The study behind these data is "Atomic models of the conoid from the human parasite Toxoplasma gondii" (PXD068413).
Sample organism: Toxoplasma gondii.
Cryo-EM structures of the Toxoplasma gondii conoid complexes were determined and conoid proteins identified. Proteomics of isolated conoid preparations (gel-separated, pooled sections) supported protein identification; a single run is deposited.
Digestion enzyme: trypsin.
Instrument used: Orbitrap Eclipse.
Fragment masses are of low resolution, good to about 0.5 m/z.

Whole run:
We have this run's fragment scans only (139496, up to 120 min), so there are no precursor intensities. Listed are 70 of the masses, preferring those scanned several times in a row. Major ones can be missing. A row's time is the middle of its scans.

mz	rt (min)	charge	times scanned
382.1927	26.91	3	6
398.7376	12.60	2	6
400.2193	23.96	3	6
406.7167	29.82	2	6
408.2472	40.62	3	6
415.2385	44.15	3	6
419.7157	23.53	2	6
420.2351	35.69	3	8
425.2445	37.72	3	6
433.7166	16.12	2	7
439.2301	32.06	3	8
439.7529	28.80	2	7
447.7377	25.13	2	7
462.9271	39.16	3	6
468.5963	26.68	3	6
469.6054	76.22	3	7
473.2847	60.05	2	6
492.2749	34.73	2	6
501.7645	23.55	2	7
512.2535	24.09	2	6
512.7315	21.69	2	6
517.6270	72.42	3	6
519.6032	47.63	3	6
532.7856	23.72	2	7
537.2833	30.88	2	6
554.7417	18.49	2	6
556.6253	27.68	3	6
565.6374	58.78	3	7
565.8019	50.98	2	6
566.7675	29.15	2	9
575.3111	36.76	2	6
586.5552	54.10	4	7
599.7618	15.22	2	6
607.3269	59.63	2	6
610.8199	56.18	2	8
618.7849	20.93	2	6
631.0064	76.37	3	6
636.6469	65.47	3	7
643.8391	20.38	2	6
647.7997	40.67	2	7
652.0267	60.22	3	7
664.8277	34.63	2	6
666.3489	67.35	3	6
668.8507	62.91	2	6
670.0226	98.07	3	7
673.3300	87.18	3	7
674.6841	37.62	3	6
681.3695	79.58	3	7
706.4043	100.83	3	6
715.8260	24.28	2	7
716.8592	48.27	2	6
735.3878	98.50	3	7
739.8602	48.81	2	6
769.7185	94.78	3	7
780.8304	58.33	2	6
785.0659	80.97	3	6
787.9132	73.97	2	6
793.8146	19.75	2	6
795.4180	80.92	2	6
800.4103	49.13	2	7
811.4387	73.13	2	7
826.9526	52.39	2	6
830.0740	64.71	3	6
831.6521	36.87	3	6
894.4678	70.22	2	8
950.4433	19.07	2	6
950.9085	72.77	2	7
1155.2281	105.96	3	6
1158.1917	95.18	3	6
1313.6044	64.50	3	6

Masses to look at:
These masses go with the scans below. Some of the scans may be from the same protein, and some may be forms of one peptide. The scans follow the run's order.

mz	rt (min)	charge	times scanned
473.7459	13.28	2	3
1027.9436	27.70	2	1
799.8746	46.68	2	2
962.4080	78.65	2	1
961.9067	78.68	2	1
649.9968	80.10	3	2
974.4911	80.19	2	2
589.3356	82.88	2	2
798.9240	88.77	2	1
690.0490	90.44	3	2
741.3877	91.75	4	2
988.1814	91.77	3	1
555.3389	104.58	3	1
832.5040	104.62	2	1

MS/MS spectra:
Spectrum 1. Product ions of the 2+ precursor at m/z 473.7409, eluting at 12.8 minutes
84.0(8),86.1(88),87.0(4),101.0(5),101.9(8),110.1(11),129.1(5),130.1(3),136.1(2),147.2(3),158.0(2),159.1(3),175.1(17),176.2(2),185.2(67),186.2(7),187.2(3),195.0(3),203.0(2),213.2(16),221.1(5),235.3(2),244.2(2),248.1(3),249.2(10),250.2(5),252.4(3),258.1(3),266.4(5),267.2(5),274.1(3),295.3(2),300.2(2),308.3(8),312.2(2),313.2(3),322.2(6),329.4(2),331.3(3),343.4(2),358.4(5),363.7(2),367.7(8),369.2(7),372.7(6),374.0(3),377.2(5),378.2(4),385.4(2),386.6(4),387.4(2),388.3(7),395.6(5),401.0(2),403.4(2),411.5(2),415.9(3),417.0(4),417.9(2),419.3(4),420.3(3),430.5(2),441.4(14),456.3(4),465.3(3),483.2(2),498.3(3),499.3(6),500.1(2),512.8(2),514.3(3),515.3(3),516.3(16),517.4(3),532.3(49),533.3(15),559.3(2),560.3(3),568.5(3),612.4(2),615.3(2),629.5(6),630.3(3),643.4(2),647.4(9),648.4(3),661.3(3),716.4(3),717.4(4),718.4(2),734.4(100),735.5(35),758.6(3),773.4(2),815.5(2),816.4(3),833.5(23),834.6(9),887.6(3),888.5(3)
Assignments: y6 = 734.4, a2 = 185.2, y4 = 532.3, y6 isotope = 735.5, y7 = 833.5, y1 = 175.1, b2 = 213.2, y4 isotope = 533.3, immonium H = 110.1, y5 = 647.4, y7 isotope = 834.6, y6++ = 367.7, y3 = 369.2, y6-NH3 = 717.4, y6-H2O = 716.4, b5-H2O = 560.3, y7-NH3 = 816.4, y5 isotope = 648.4, immonium Y = 136.1, y6-NH3 isotope = 718.4, y2 = 312.2, b3 = 300.2
First choice: IVSDYGHR [near certain]
From: Dense granule protein GRA12 (TGME49_275860, S8GJ92)

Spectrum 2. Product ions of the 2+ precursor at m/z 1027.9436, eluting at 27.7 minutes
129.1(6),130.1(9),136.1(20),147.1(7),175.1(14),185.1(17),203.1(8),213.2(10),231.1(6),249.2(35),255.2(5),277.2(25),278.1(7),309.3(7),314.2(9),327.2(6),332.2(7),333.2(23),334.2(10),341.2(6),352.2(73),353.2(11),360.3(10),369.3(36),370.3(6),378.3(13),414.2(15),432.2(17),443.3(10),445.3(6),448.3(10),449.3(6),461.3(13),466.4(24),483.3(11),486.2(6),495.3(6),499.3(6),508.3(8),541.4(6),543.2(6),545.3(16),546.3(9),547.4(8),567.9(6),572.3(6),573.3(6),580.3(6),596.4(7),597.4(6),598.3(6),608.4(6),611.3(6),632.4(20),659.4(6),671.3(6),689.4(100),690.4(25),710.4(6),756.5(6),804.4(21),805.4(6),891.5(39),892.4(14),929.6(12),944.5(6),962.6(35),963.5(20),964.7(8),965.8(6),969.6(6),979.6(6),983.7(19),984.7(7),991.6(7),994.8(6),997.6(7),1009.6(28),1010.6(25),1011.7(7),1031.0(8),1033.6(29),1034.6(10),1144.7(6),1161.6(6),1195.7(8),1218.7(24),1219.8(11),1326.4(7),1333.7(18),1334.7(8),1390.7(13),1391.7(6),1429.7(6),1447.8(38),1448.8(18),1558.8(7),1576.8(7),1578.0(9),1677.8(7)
Assignments: y7 = 689.4, y9 = 891.5, y16 = 1447.8, a2 = 249.2, y10 = 962.6, y11 = 1033.6, b2 = 277.2, y7 isotope = 690.4, y13 = 1218.7, y3 = 333.2, y8 = 804.4, y10 isotope = 963.5, y6 = 632.4, y16 isotope = 1448.8, y14 = 1333.7, y9 isotope = 892.4, y15 = 1390.7, b3 = 378.3, b4-H2O = 461.3, y13 isotope = 1219.8, y11 isotope = 1034.6, y4 = 448.3, b3-H2O = 360.3, y1-NH3 = 130.1, y11-H2O++ = 508.3, y14 isotope = 1334.7, y17-H2O = 1558.8, y18 = 1677.8, y1 = 147.1, y17 = 1576.8, y10-H2O = 944.5, y8 isotope = 805.4, a5 = 580.3, y7-H2O = 671.3, y12-NH3 = 1144.7, y12 = 1161.6, b5 = 608.4, y16-H2O = 1429.7, y15 isotope = 1391.7
First choice: YLTTEGGN(deam)GQAASDGPSDGEK [near certain]
From: CS domain-containing protein (TGME49_290730, S8G8H6)

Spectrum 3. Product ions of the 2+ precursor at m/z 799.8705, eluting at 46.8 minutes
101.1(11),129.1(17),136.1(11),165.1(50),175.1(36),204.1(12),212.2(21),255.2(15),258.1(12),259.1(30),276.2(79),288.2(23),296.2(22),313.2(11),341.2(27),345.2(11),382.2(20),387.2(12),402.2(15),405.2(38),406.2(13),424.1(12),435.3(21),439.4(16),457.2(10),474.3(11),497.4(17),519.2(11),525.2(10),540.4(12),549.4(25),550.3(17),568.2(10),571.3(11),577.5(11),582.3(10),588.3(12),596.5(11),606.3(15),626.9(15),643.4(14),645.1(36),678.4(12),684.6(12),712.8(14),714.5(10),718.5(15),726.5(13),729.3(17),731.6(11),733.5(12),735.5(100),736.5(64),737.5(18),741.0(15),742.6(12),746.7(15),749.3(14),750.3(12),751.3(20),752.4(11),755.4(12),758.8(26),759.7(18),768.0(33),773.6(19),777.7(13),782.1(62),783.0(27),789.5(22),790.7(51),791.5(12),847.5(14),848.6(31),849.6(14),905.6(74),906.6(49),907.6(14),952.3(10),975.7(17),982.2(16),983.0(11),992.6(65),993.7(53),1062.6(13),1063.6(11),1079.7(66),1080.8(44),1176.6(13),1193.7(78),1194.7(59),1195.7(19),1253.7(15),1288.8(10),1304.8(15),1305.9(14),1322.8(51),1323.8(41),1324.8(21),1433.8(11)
Assignments: nothing assigned
First choice: no peptide assigned

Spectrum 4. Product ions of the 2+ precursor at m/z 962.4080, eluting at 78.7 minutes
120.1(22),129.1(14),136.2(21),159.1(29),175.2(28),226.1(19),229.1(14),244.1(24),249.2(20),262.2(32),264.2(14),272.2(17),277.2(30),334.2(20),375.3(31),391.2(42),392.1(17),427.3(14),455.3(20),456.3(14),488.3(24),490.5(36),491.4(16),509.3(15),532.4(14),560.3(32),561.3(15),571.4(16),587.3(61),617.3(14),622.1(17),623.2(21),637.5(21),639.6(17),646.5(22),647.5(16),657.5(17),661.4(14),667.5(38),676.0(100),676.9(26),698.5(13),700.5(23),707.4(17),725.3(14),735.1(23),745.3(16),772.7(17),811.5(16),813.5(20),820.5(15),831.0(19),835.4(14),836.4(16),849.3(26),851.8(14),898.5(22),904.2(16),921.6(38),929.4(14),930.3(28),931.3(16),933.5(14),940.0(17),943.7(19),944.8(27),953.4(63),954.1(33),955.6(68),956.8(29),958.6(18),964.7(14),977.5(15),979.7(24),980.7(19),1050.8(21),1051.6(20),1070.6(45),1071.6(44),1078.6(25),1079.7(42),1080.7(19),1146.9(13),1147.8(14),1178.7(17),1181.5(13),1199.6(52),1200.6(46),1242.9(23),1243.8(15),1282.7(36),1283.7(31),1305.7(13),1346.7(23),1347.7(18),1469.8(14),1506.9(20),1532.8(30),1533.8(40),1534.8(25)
Assignments: y8 = 955.6, parent-H2O++ = 953.4, y10 = 1199.6, y10 isotope = 1200.6, y9 = 1070.6, b3 = 391.2, b4-NH3 = 560.3, y2 = 262.2, y3 = 375.3, y12 = 1532.8, immonium W = 159.1, y8 isotope = 956.8, y1 = 175.2, b2 = 244.1, y4 = 488.3, y11 = 1346.7, y7 = 898.5, immonium F = 120.1, immonium Y = 136.2, b2-H2O = 226.1, y11 isotope = 1347.7, y6 = 811.5, b6-NH3 = 836.4, b4-NH3 isotope = 561.3, b6-H2O = 835.4, y10-H2O = 1181.5
First choice: QDFWM(ox)EDGSC(cam)YILSR with an M+1 precursor [near certain]
From: Dense granule protein GRA12 (TGME49_275860, S8GJ92)

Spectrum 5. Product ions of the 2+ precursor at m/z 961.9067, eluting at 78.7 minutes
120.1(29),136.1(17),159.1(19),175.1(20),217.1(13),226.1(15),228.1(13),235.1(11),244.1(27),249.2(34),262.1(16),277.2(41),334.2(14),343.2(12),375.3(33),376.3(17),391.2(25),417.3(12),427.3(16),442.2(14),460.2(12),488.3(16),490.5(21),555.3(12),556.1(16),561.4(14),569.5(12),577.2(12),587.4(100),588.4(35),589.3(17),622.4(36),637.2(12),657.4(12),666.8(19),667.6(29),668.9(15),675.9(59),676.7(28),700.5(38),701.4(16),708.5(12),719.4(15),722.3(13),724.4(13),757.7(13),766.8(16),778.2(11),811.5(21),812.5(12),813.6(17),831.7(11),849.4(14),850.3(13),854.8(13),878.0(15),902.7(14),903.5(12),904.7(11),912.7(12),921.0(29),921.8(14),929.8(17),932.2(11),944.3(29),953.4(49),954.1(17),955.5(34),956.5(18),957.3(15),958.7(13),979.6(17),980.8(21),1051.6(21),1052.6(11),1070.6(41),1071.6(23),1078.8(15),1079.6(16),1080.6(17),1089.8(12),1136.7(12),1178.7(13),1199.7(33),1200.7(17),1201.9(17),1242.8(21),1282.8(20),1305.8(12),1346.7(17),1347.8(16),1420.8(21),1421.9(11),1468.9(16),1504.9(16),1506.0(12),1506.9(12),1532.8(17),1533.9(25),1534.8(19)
Assignments: y9 = 1070.6, y8 = 955.5, y10 = 1199.7, y3 = 375.3, immonium F = 120.1, b2 = 244.1, b3 = 391.2, y9 isotope = 1071.6, y6 = 811.5, y1 = 175.1, immonium W = 159.1, y8 isotope = 956.5, y10 isotope = 1200.7, y11 = 1346.7, immonium Y = 136.1, y12 = 1532.8, y4 = 488.3, y11 isotope = 1347.8, y2 = 262.1, b2-H2O = 226.1, b5 = 724.4, b4 = 577.2, y6 isotope = 812.5
First choice: QDFWM(ox)EDGSC(cam)YILSR [near certain]
From: Dense granule protein GRA12 (TGME49_275860, S8GJ92)

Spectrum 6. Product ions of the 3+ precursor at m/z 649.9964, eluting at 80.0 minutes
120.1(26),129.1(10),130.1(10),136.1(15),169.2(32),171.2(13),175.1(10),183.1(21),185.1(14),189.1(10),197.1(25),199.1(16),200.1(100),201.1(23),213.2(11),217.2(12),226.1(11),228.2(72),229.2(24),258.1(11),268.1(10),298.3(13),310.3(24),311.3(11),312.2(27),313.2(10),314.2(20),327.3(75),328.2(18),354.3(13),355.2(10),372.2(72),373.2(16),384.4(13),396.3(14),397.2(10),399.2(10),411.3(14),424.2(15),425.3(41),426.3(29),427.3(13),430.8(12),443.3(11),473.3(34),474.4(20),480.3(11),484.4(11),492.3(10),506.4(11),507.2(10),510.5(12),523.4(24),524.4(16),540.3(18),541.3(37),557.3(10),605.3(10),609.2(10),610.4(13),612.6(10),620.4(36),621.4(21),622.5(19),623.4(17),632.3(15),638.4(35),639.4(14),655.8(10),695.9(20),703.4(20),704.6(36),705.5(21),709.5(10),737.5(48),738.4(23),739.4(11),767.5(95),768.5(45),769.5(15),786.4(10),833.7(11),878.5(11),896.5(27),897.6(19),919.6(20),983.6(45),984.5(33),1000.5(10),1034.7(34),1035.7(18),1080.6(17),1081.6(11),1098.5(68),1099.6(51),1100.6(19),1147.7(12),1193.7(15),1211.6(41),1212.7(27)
Assignments: a2 = 200.1, y6 = 767.5, b3 = 327.3, y3 = 372.2, b2 = 228.2, y9 = 1098.5, y9 isotope = 1099.6, b7 = 737.5, y8 = 983.6, y6 isotope = 768.5, y10 = 1211.6, b5 = 541.3, y12++ = 704.6, y5 = 620.4, b6 = 638.4, y4 = 473.3, b10-H2O = 1034.7, y8 isotope = 984.5, y10 isotope = 1212.7, y7 = 896.5, immonium F = 120.1, b3-NH3 = 310.3, b5-H2O = 523.4, y7 isotope = 897.6, b10-H2O isotope = 1035.7, y3 isotope = 373.2, b6 isotope = 639.4, y6++ = 384.4, y3-H2O = 354.3, a6 = 610.4, y7-H2O = 878.5, a7 = 709.5, y11++ or b12-H2O++ = 655.8, y1-NH3 = 130.1, y8++ = 492.3
First choice: NLVVDPVLDSEFM(ox)TPQK [near certain]
From: Dense granule protein GRA12 (TGME49_275860, S8GJ92)

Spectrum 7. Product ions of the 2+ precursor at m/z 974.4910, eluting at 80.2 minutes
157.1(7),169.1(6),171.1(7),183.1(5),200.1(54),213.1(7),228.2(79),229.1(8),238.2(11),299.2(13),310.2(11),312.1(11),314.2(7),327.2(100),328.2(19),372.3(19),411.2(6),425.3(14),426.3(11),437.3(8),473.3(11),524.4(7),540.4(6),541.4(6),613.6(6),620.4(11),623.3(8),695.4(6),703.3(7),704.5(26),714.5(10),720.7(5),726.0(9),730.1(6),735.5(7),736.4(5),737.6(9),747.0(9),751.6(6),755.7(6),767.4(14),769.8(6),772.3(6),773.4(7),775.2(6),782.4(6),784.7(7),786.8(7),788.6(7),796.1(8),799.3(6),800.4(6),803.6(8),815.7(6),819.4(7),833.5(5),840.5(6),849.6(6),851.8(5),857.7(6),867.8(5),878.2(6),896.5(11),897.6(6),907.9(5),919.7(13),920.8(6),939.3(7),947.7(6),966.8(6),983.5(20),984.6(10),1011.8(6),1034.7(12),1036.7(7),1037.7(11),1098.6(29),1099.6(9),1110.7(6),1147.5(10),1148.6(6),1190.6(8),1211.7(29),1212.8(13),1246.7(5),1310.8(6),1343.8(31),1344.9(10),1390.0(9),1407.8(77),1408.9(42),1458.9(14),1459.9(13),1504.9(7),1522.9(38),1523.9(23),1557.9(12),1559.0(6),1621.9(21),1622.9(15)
The same neutral mass as scan 6, at another charge and at about the same time. Shared peaks include that scan's y3, y4, y6, y7, y8, y9, y10 and y12++.
Assignments: b3 = 327.2, b2 = 228.2, y12 = 1407.8, a2 = 200.1, y12 isotope = 1408.9, y13 = 1522.9, y10 = 1211.7, y9 = 1098.6, y12++ = 704.5, y13 isotope = 1523.9, y14 = 1621.9, y8 = 983.5, y3 = 372.3, y14 isotope = 1622.9, b13-NH3 = 1458.9, y6 = 767.4, y10 isotope = 1212.8, b13-NH3 isotope = 1459.9, a3 = 299.2, b10-H2O = 1034.7, y4 = 473.3, b3-NH3 = 310.2, y7 = 896.5, y5 or b6-H2O = 620.4, y8 isotope = 984.6, y9 isotope = 1099.6, b7 = 737.6, b5-NH3 = 524.4, y13-H2O = 1504.9, b5 = 541.4, y7 isotope = 897.6, b9-H2O = 947.7, b8-NH3 = 833.5, b7-NH3 = 720.7
First choice: NLVVDPVLDSEFM(ox)TPQK [near certain]
From: Dense granule protein GRA12 (TGME49_275860, S8GJ92)

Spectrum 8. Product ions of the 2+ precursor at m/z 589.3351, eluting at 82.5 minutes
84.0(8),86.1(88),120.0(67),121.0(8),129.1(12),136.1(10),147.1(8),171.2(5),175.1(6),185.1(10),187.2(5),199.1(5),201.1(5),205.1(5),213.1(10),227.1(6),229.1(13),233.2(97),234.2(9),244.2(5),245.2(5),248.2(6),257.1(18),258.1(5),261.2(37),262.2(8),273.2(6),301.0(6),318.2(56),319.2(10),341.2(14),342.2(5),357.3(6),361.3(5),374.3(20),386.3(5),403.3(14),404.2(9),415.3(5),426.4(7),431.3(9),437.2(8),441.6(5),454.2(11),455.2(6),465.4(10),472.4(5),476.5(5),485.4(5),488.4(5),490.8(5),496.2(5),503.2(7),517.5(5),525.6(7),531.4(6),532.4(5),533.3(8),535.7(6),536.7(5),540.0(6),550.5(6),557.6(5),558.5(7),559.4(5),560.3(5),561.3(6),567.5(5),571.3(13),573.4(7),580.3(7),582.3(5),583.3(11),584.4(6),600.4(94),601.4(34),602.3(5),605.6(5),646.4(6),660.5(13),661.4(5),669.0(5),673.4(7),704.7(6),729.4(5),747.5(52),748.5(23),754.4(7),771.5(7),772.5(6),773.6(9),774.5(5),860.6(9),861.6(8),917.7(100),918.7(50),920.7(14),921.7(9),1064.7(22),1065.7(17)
Assignments: y8 = 917.7, a2 = 233.2, y5 = 600.4, immonium F = 120.0, b3 = 318.2, y6 = 747.5, y8 isotope = 918.7, b2 = 261.2, y5 isotope = 601.4, y6 isotope = 748.5, y9 = 1064.7, y3 = 374.3, y9 isotope = 1065.7, a4 = 403.3, y1-H2O = 129.1, y5-NH3 = 583.3, y7 = 860.6, b4 = 431.3, y1 = 147.1, y3-NH3 = 357.3, y6-H2O = 729.4, y4-H2O = 485.4
First choice: IFGLFPENLK [near certain]
From: Large ribosomal subunit protein uL14c (rpl14, Q9XQQ6)

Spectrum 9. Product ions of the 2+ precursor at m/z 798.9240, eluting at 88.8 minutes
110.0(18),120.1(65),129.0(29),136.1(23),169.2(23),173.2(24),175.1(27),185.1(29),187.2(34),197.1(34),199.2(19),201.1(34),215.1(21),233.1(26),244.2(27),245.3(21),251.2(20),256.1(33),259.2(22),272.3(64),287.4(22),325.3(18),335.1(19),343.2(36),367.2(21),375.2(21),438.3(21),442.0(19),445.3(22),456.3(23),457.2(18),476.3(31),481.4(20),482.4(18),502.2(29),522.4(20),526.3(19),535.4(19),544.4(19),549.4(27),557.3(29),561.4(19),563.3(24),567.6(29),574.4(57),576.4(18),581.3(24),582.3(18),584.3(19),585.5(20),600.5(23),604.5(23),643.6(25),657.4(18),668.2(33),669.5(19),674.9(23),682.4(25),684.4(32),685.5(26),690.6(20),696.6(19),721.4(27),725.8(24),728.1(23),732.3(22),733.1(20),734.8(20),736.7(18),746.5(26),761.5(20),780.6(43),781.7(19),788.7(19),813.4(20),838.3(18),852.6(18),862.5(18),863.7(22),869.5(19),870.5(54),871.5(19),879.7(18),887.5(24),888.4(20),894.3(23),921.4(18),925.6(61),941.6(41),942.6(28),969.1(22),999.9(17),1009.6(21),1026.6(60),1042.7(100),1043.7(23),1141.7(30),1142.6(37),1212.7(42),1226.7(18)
Assignments: y9 = 1042.7, immonium F = 120.1, b3 = 272.3, y7 = 870.5, y11 = 1212.7, y8 = 941.6, b2 = 201.1, y5 = 684.4, y10 = 1141.7, y8 isotope = 942.6, a3 = 244.2, y1 = 175.1, a2 = 173.2, y9 isotope = 1043.7, b5 = 456.3, b5-H2O = 438.3, y7 isotope = 871.5
First choice: TVALAVTAADFFNTR [near certain]
From: Dense granule protein GRA12 (TGME49_275860, S8GJ92)

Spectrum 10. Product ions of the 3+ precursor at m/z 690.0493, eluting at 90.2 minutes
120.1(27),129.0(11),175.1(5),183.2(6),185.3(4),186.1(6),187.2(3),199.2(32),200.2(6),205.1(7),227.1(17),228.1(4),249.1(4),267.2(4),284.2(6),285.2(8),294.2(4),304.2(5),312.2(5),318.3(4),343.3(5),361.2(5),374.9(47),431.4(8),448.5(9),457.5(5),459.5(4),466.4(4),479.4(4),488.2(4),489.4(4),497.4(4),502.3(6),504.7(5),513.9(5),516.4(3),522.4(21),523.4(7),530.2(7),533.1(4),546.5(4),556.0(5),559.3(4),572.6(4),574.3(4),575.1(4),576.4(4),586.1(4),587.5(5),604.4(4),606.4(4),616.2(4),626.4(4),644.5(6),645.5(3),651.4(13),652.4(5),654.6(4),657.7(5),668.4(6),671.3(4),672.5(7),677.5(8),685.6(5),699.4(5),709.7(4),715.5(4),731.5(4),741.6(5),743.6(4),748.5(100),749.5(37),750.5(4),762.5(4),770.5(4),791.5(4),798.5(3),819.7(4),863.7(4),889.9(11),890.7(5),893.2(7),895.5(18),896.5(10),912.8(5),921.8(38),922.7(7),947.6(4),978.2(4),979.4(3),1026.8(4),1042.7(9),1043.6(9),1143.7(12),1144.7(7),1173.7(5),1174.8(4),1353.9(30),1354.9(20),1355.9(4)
Assignments: y6 = 748.5, y6++ = 374.9, y16++ = 921.8, y6 isotope = 749.5, a2 = 199.2, y11 = 1353.9, immonium F = 120.1, y4 = 522.4, y11 isotope = 1354.9, y7 = 895.5, b2 = 227.1, y5 = 651.4, y9 = 1143.7, y7 isotope = 896.5, y8 = 1042.7, y7++ = 448.5, b4 = 431.4, y11++ = 677.5, y4 isotope = 523.4, y15++ = 893.2, y9 isotope = 1144.7, b3 = 284.2, b11 = 1173.7, y5 isotope = 652.4, y1 = 175.1, y12++ = 741.6, b11 isotope = 1174.8, b7 = 715.5, b17++ = 947.6, b10 = 1026.8, y17++ = 978.2, y9++ = 572.6, y14++ = 819.7
First choice: LLGM(ox)VGKPITFFPEFTVR [near certain]
From: Dense granule protein GRA12 (TGME49_275860, S8GJ92)

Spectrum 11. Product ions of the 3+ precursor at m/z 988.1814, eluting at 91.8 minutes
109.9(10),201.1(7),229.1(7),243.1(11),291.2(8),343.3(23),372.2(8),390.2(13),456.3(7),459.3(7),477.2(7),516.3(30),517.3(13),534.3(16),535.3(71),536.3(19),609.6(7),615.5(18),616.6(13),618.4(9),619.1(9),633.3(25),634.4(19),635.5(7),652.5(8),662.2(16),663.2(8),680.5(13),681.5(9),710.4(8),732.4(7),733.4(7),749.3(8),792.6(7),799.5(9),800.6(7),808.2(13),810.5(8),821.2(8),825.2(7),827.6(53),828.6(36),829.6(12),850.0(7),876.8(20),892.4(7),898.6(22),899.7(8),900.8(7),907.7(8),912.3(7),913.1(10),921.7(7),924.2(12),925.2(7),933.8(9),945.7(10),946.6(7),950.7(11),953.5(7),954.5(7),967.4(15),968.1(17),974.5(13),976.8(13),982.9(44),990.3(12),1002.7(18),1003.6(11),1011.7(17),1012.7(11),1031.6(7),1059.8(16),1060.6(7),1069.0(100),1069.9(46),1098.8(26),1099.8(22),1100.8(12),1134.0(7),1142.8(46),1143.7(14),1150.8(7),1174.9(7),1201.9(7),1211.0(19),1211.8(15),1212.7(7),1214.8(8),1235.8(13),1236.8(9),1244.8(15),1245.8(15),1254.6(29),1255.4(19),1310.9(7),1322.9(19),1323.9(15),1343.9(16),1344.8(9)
Assignments: y20++ or b20++ = 1069.0, y7 = 827.6, y7 isotope = 828.6, y23++ = 1254.6, y10 = 1098.8, b3 = 343.3, y10 isotope = 1099.8, y8 = 898.6, y16++ = 876.8, y22++ = 1211.0, y12 = 1322.9, y5 = 615.5, y9 = 1011.7, b20-H2O++ or y20-H2O++ = 1059.8, y12 isotope = 1323.9, b18++ = 976.8, b6 = 680.5, y11 = 1235.8, y9 isotope = 1012.7, a7 = 799.5, y11 isotope = 1236.8, y8 isotope = 899.7, b22++ = 1174.9, b4 = 456.3, y24++ = 1310.9
First choice: DLNISHFPTADTSQISHSLAPDILTLR [near certain]
From: Dense granule protein GRA12 (TGME49_275860, S8GJ92)

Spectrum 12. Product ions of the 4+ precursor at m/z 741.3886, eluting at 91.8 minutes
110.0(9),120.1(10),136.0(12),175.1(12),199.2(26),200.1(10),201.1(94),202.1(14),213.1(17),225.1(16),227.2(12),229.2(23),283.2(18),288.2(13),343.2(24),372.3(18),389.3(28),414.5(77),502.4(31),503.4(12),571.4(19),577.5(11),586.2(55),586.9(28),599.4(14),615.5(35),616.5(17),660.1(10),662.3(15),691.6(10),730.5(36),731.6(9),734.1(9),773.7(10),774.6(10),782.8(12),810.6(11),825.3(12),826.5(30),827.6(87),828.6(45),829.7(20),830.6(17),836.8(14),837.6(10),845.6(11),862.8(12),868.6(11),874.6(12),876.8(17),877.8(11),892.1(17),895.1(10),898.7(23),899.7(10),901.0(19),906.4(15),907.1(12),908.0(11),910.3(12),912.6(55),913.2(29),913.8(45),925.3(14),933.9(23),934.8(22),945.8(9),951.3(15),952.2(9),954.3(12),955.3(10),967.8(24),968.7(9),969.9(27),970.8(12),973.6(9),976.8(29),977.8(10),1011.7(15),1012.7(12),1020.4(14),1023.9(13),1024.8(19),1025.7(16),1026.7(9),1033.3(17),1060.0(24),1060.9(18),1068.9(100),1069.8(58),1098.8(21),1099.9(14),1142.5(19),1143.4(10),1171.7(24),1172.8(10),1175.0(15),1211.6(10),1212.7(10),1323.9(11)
The same neutral mass as scan 11, in a different charge state and at about the same time. Shared peaks include that scan's b3, y5, y7, y8, y9, y10 and y16++.
Assignments: y20++ or b20++ = 1068.9, a2 = 201.1, y7 = 827.6, b7++ or y7++ = 414.5, y25+++ = 912.6, y7 isotope = 828.6, y6 = 730.5, y5 = 615.5, y4 = 502.4, y3 = 389.3, b3 = 343.2, b2 = 229.2, y8 = 898.7, y10 = 1098.8, y21++ = 1142.5, y3-NH3 = 372.3, y5 isotope = 616.5, y16++ = 876.8, b19++ = 1033.3, y9 = 1011.7, y19++ = 1020.4, y10 isotope = 1099.9, y2 = 288.2, y14++ = 782.8, y4 isotope = 503.4, y1 = 175.1, y9 isotope = 1012.7, y7-NH3 = 810.6, immonium F = 120.1, y8 isotope = 899.7, b13-H2O++ = 691.6, b11 = 1211.6, y6 isotope = 731.6, immonium H = 110.0
First choice: DLNISHFPTADTSQISHSLAPDILTLR [near certain]
From: Dense granule protein GRA12 (TGME49_275860, S8GJ92)

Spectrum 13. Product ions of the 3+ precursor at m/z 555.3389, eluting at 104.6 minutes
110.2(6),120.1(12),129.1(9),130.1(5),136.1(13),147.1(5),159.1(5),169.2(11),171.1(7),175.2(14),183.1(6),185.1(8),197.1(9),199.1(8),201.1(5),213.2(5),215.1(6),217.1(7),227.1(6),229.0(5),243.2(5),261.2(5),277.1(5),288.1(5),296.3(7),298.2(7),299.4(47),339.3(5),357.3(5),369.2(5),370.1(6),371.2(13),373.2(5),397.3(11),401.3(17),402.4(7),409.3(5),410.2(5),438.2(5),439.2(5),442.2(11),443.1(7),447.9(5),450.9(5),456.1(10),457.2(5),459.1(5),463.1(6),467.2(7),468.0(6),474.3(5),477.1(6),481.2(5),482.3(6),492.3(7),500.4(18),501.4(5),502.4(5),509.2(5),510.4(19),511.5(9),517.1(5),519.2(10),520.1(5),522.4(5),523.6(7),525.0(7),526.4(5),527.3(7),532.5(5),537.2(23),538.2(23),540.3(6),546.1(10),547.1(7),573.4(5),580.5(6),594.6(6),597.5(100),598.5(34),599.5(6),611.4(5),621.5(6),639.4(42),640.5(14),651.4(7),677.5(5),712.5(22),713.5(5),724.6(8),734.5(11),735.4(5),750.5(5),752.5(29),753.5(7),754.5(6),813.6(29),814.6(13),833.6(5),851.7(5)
Assignments: y5 = 597.5, y5++ = 299.4, b6 = 639.4, y5 isotope = 598.5, b7 = 752.5, y7 = 813.6, y6 = 712.5, b5 = 510.4, y4 = 500.4, y3 = 401.3, y1 = 175.2, b6 isotope = 640.5, y7 isotope = 814.6, b4 = 397.3, b7-H2O = 734.5, b5 isotope = 511.5, b2 = 199.1, b7 isotope = 753.5, b3 = 298.2, y4 isotope = 501.4, y6 isotope = 713.5, b7-H2O isotope = 735.4
First choice: TPVVLELVTDPVILR [near certain]
From: Dense granule protein GRA12 (TGME49_275860, S8GJ92)

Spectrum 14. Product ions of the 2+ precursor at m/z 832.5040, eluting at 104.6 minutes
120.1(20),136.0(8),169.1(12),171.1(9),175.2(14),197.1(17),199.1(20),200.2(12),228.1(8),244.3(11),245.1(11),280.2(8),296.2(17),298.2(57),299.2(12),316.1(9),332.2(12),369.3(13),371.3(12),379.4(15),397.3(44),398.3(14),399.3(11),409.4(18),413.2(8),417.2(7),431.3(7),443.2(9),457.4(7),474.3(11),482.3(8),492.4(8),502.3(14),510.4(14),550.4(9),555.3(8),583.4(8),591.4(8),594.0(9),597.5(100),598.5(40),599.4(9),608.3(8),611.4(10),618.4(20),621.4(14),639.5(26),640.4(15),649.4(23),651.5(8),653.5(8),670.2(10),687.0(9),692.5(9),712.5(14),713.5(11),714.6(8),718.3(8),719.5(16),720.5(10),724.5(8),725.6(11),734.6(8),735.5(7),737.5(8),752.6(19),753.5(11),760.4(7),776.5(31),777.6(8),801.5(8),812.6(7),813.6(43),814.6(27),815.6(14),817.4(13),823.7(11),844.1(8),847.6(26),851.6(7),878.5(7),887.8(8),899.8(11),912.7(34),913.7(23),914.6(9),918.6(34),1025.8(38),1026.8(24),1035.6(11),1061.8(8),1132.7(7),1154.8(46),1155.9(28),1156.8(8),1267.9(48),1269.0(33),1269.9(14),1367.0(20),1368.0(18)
Same neutral mass as scan 13, at another charge and at about the same time. The peaks in common include scan 13's b4, b5, b6, b7, y1, y5, y6 and y7.
Assignments: y5 = 597.5, b3 = 298.2, y11 = 1267.9, y10 = 1154.8, b4 = 397.3, y7 = 813.6, y5 isotope = 598.5, y9 = 1025.8, y8 = 912.7, y11 isotope = 1269.0, y10 isotope = 1155.9, y7 isotope = 814.6, b6 = 639.5, y9 isotope = 1026.8, y8 isotope = 913.7, b2 = 199.1, y12 = 1367.0, b7 = 752.6, y12 isotope = 1368.0, b4-H2O = 379.4, y6 = 712.5, b4 isotope = 398.3, b6-H2O = 621.4, b5 = 510.4, y1 = 175.2, a4 = 369.3, b7 isotope = 753.5, parent-H2O++ = 823.7, a6 = 611.4, a2 = 171.1, b3-H2O = 280.2, b5-H2O = 492.4, b7-H2O = 734.6, b8 = 851.6
First choice: TPVVLELVTDPVILR [near certain]
From: Dense granule protein GRA12 (TGME49_275860, S8GJ92)

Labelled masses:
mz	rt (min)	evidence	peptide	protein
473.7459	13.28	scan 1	IVSDYGHR	Dense granule protein GRA12 (S8GJ92)
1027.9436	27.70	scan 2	YLTTEGGN(deam)GQAASDGPSDGEK	CS domain-containing protein (S8G8H6)
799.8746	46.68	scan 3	unlabelled	-
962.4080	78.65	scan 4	QDFWM(ox)EDGSC(cam)YILSR with an M+1 precursor	Dense granule protein GRA12 (S8GJ92)
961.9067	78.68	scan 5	QDFWM(ox)EDGSC(cam)YILSR	Dense granule protein GRA12 (S8GJ92)
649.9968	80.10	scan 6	NLVVDPVLDSEFM(ox)TPQK	Dense granule protein GRA12 (S8GJ92)
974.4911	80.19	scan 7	NLVVDPVLDSEFM(ox)TPQK	Dense granule protein GRA12 (S8GJ92)
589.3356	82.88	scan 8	IFGLFPENLK	rpl14
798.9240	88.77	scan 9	TVALAVTAADFFNTR	Dense granule protein GRA12 (S8GJ92)
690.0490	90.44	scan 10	LLGM(ox)VGKPITFFPEFTVR	Dense granule protein GRA12 (S8GJ92)
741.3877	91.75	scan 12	DLNISHFPTADTSQISHSLAPDILTLR	Dense granule protein GRA12 (S8GJ92)
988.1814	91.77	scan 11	DLNISHFPTADTSQISHSLAPDILTLR	Dense granule protein GRA12 (S8GJ92)
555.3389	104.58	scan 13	TPVVLELVTDPVILR	Dense granule protein GRA12 (S8GJ92)
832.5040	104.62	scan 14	TPVVLELVTDPVILR	Dense granule protein GRA12 (S8GJ92)

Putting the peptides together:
- Scans 1, 4, 5, 6, 7, 9, 10, 11, 12, 13 and 14: 7 peptides of Dense granule protein GRA12 (TGME49_275860, S8GJ92). These scans cover residues 72-88, 132-149, 247-273, 277-291, 306-313, 326-340 and 360-374 of its 383 residues.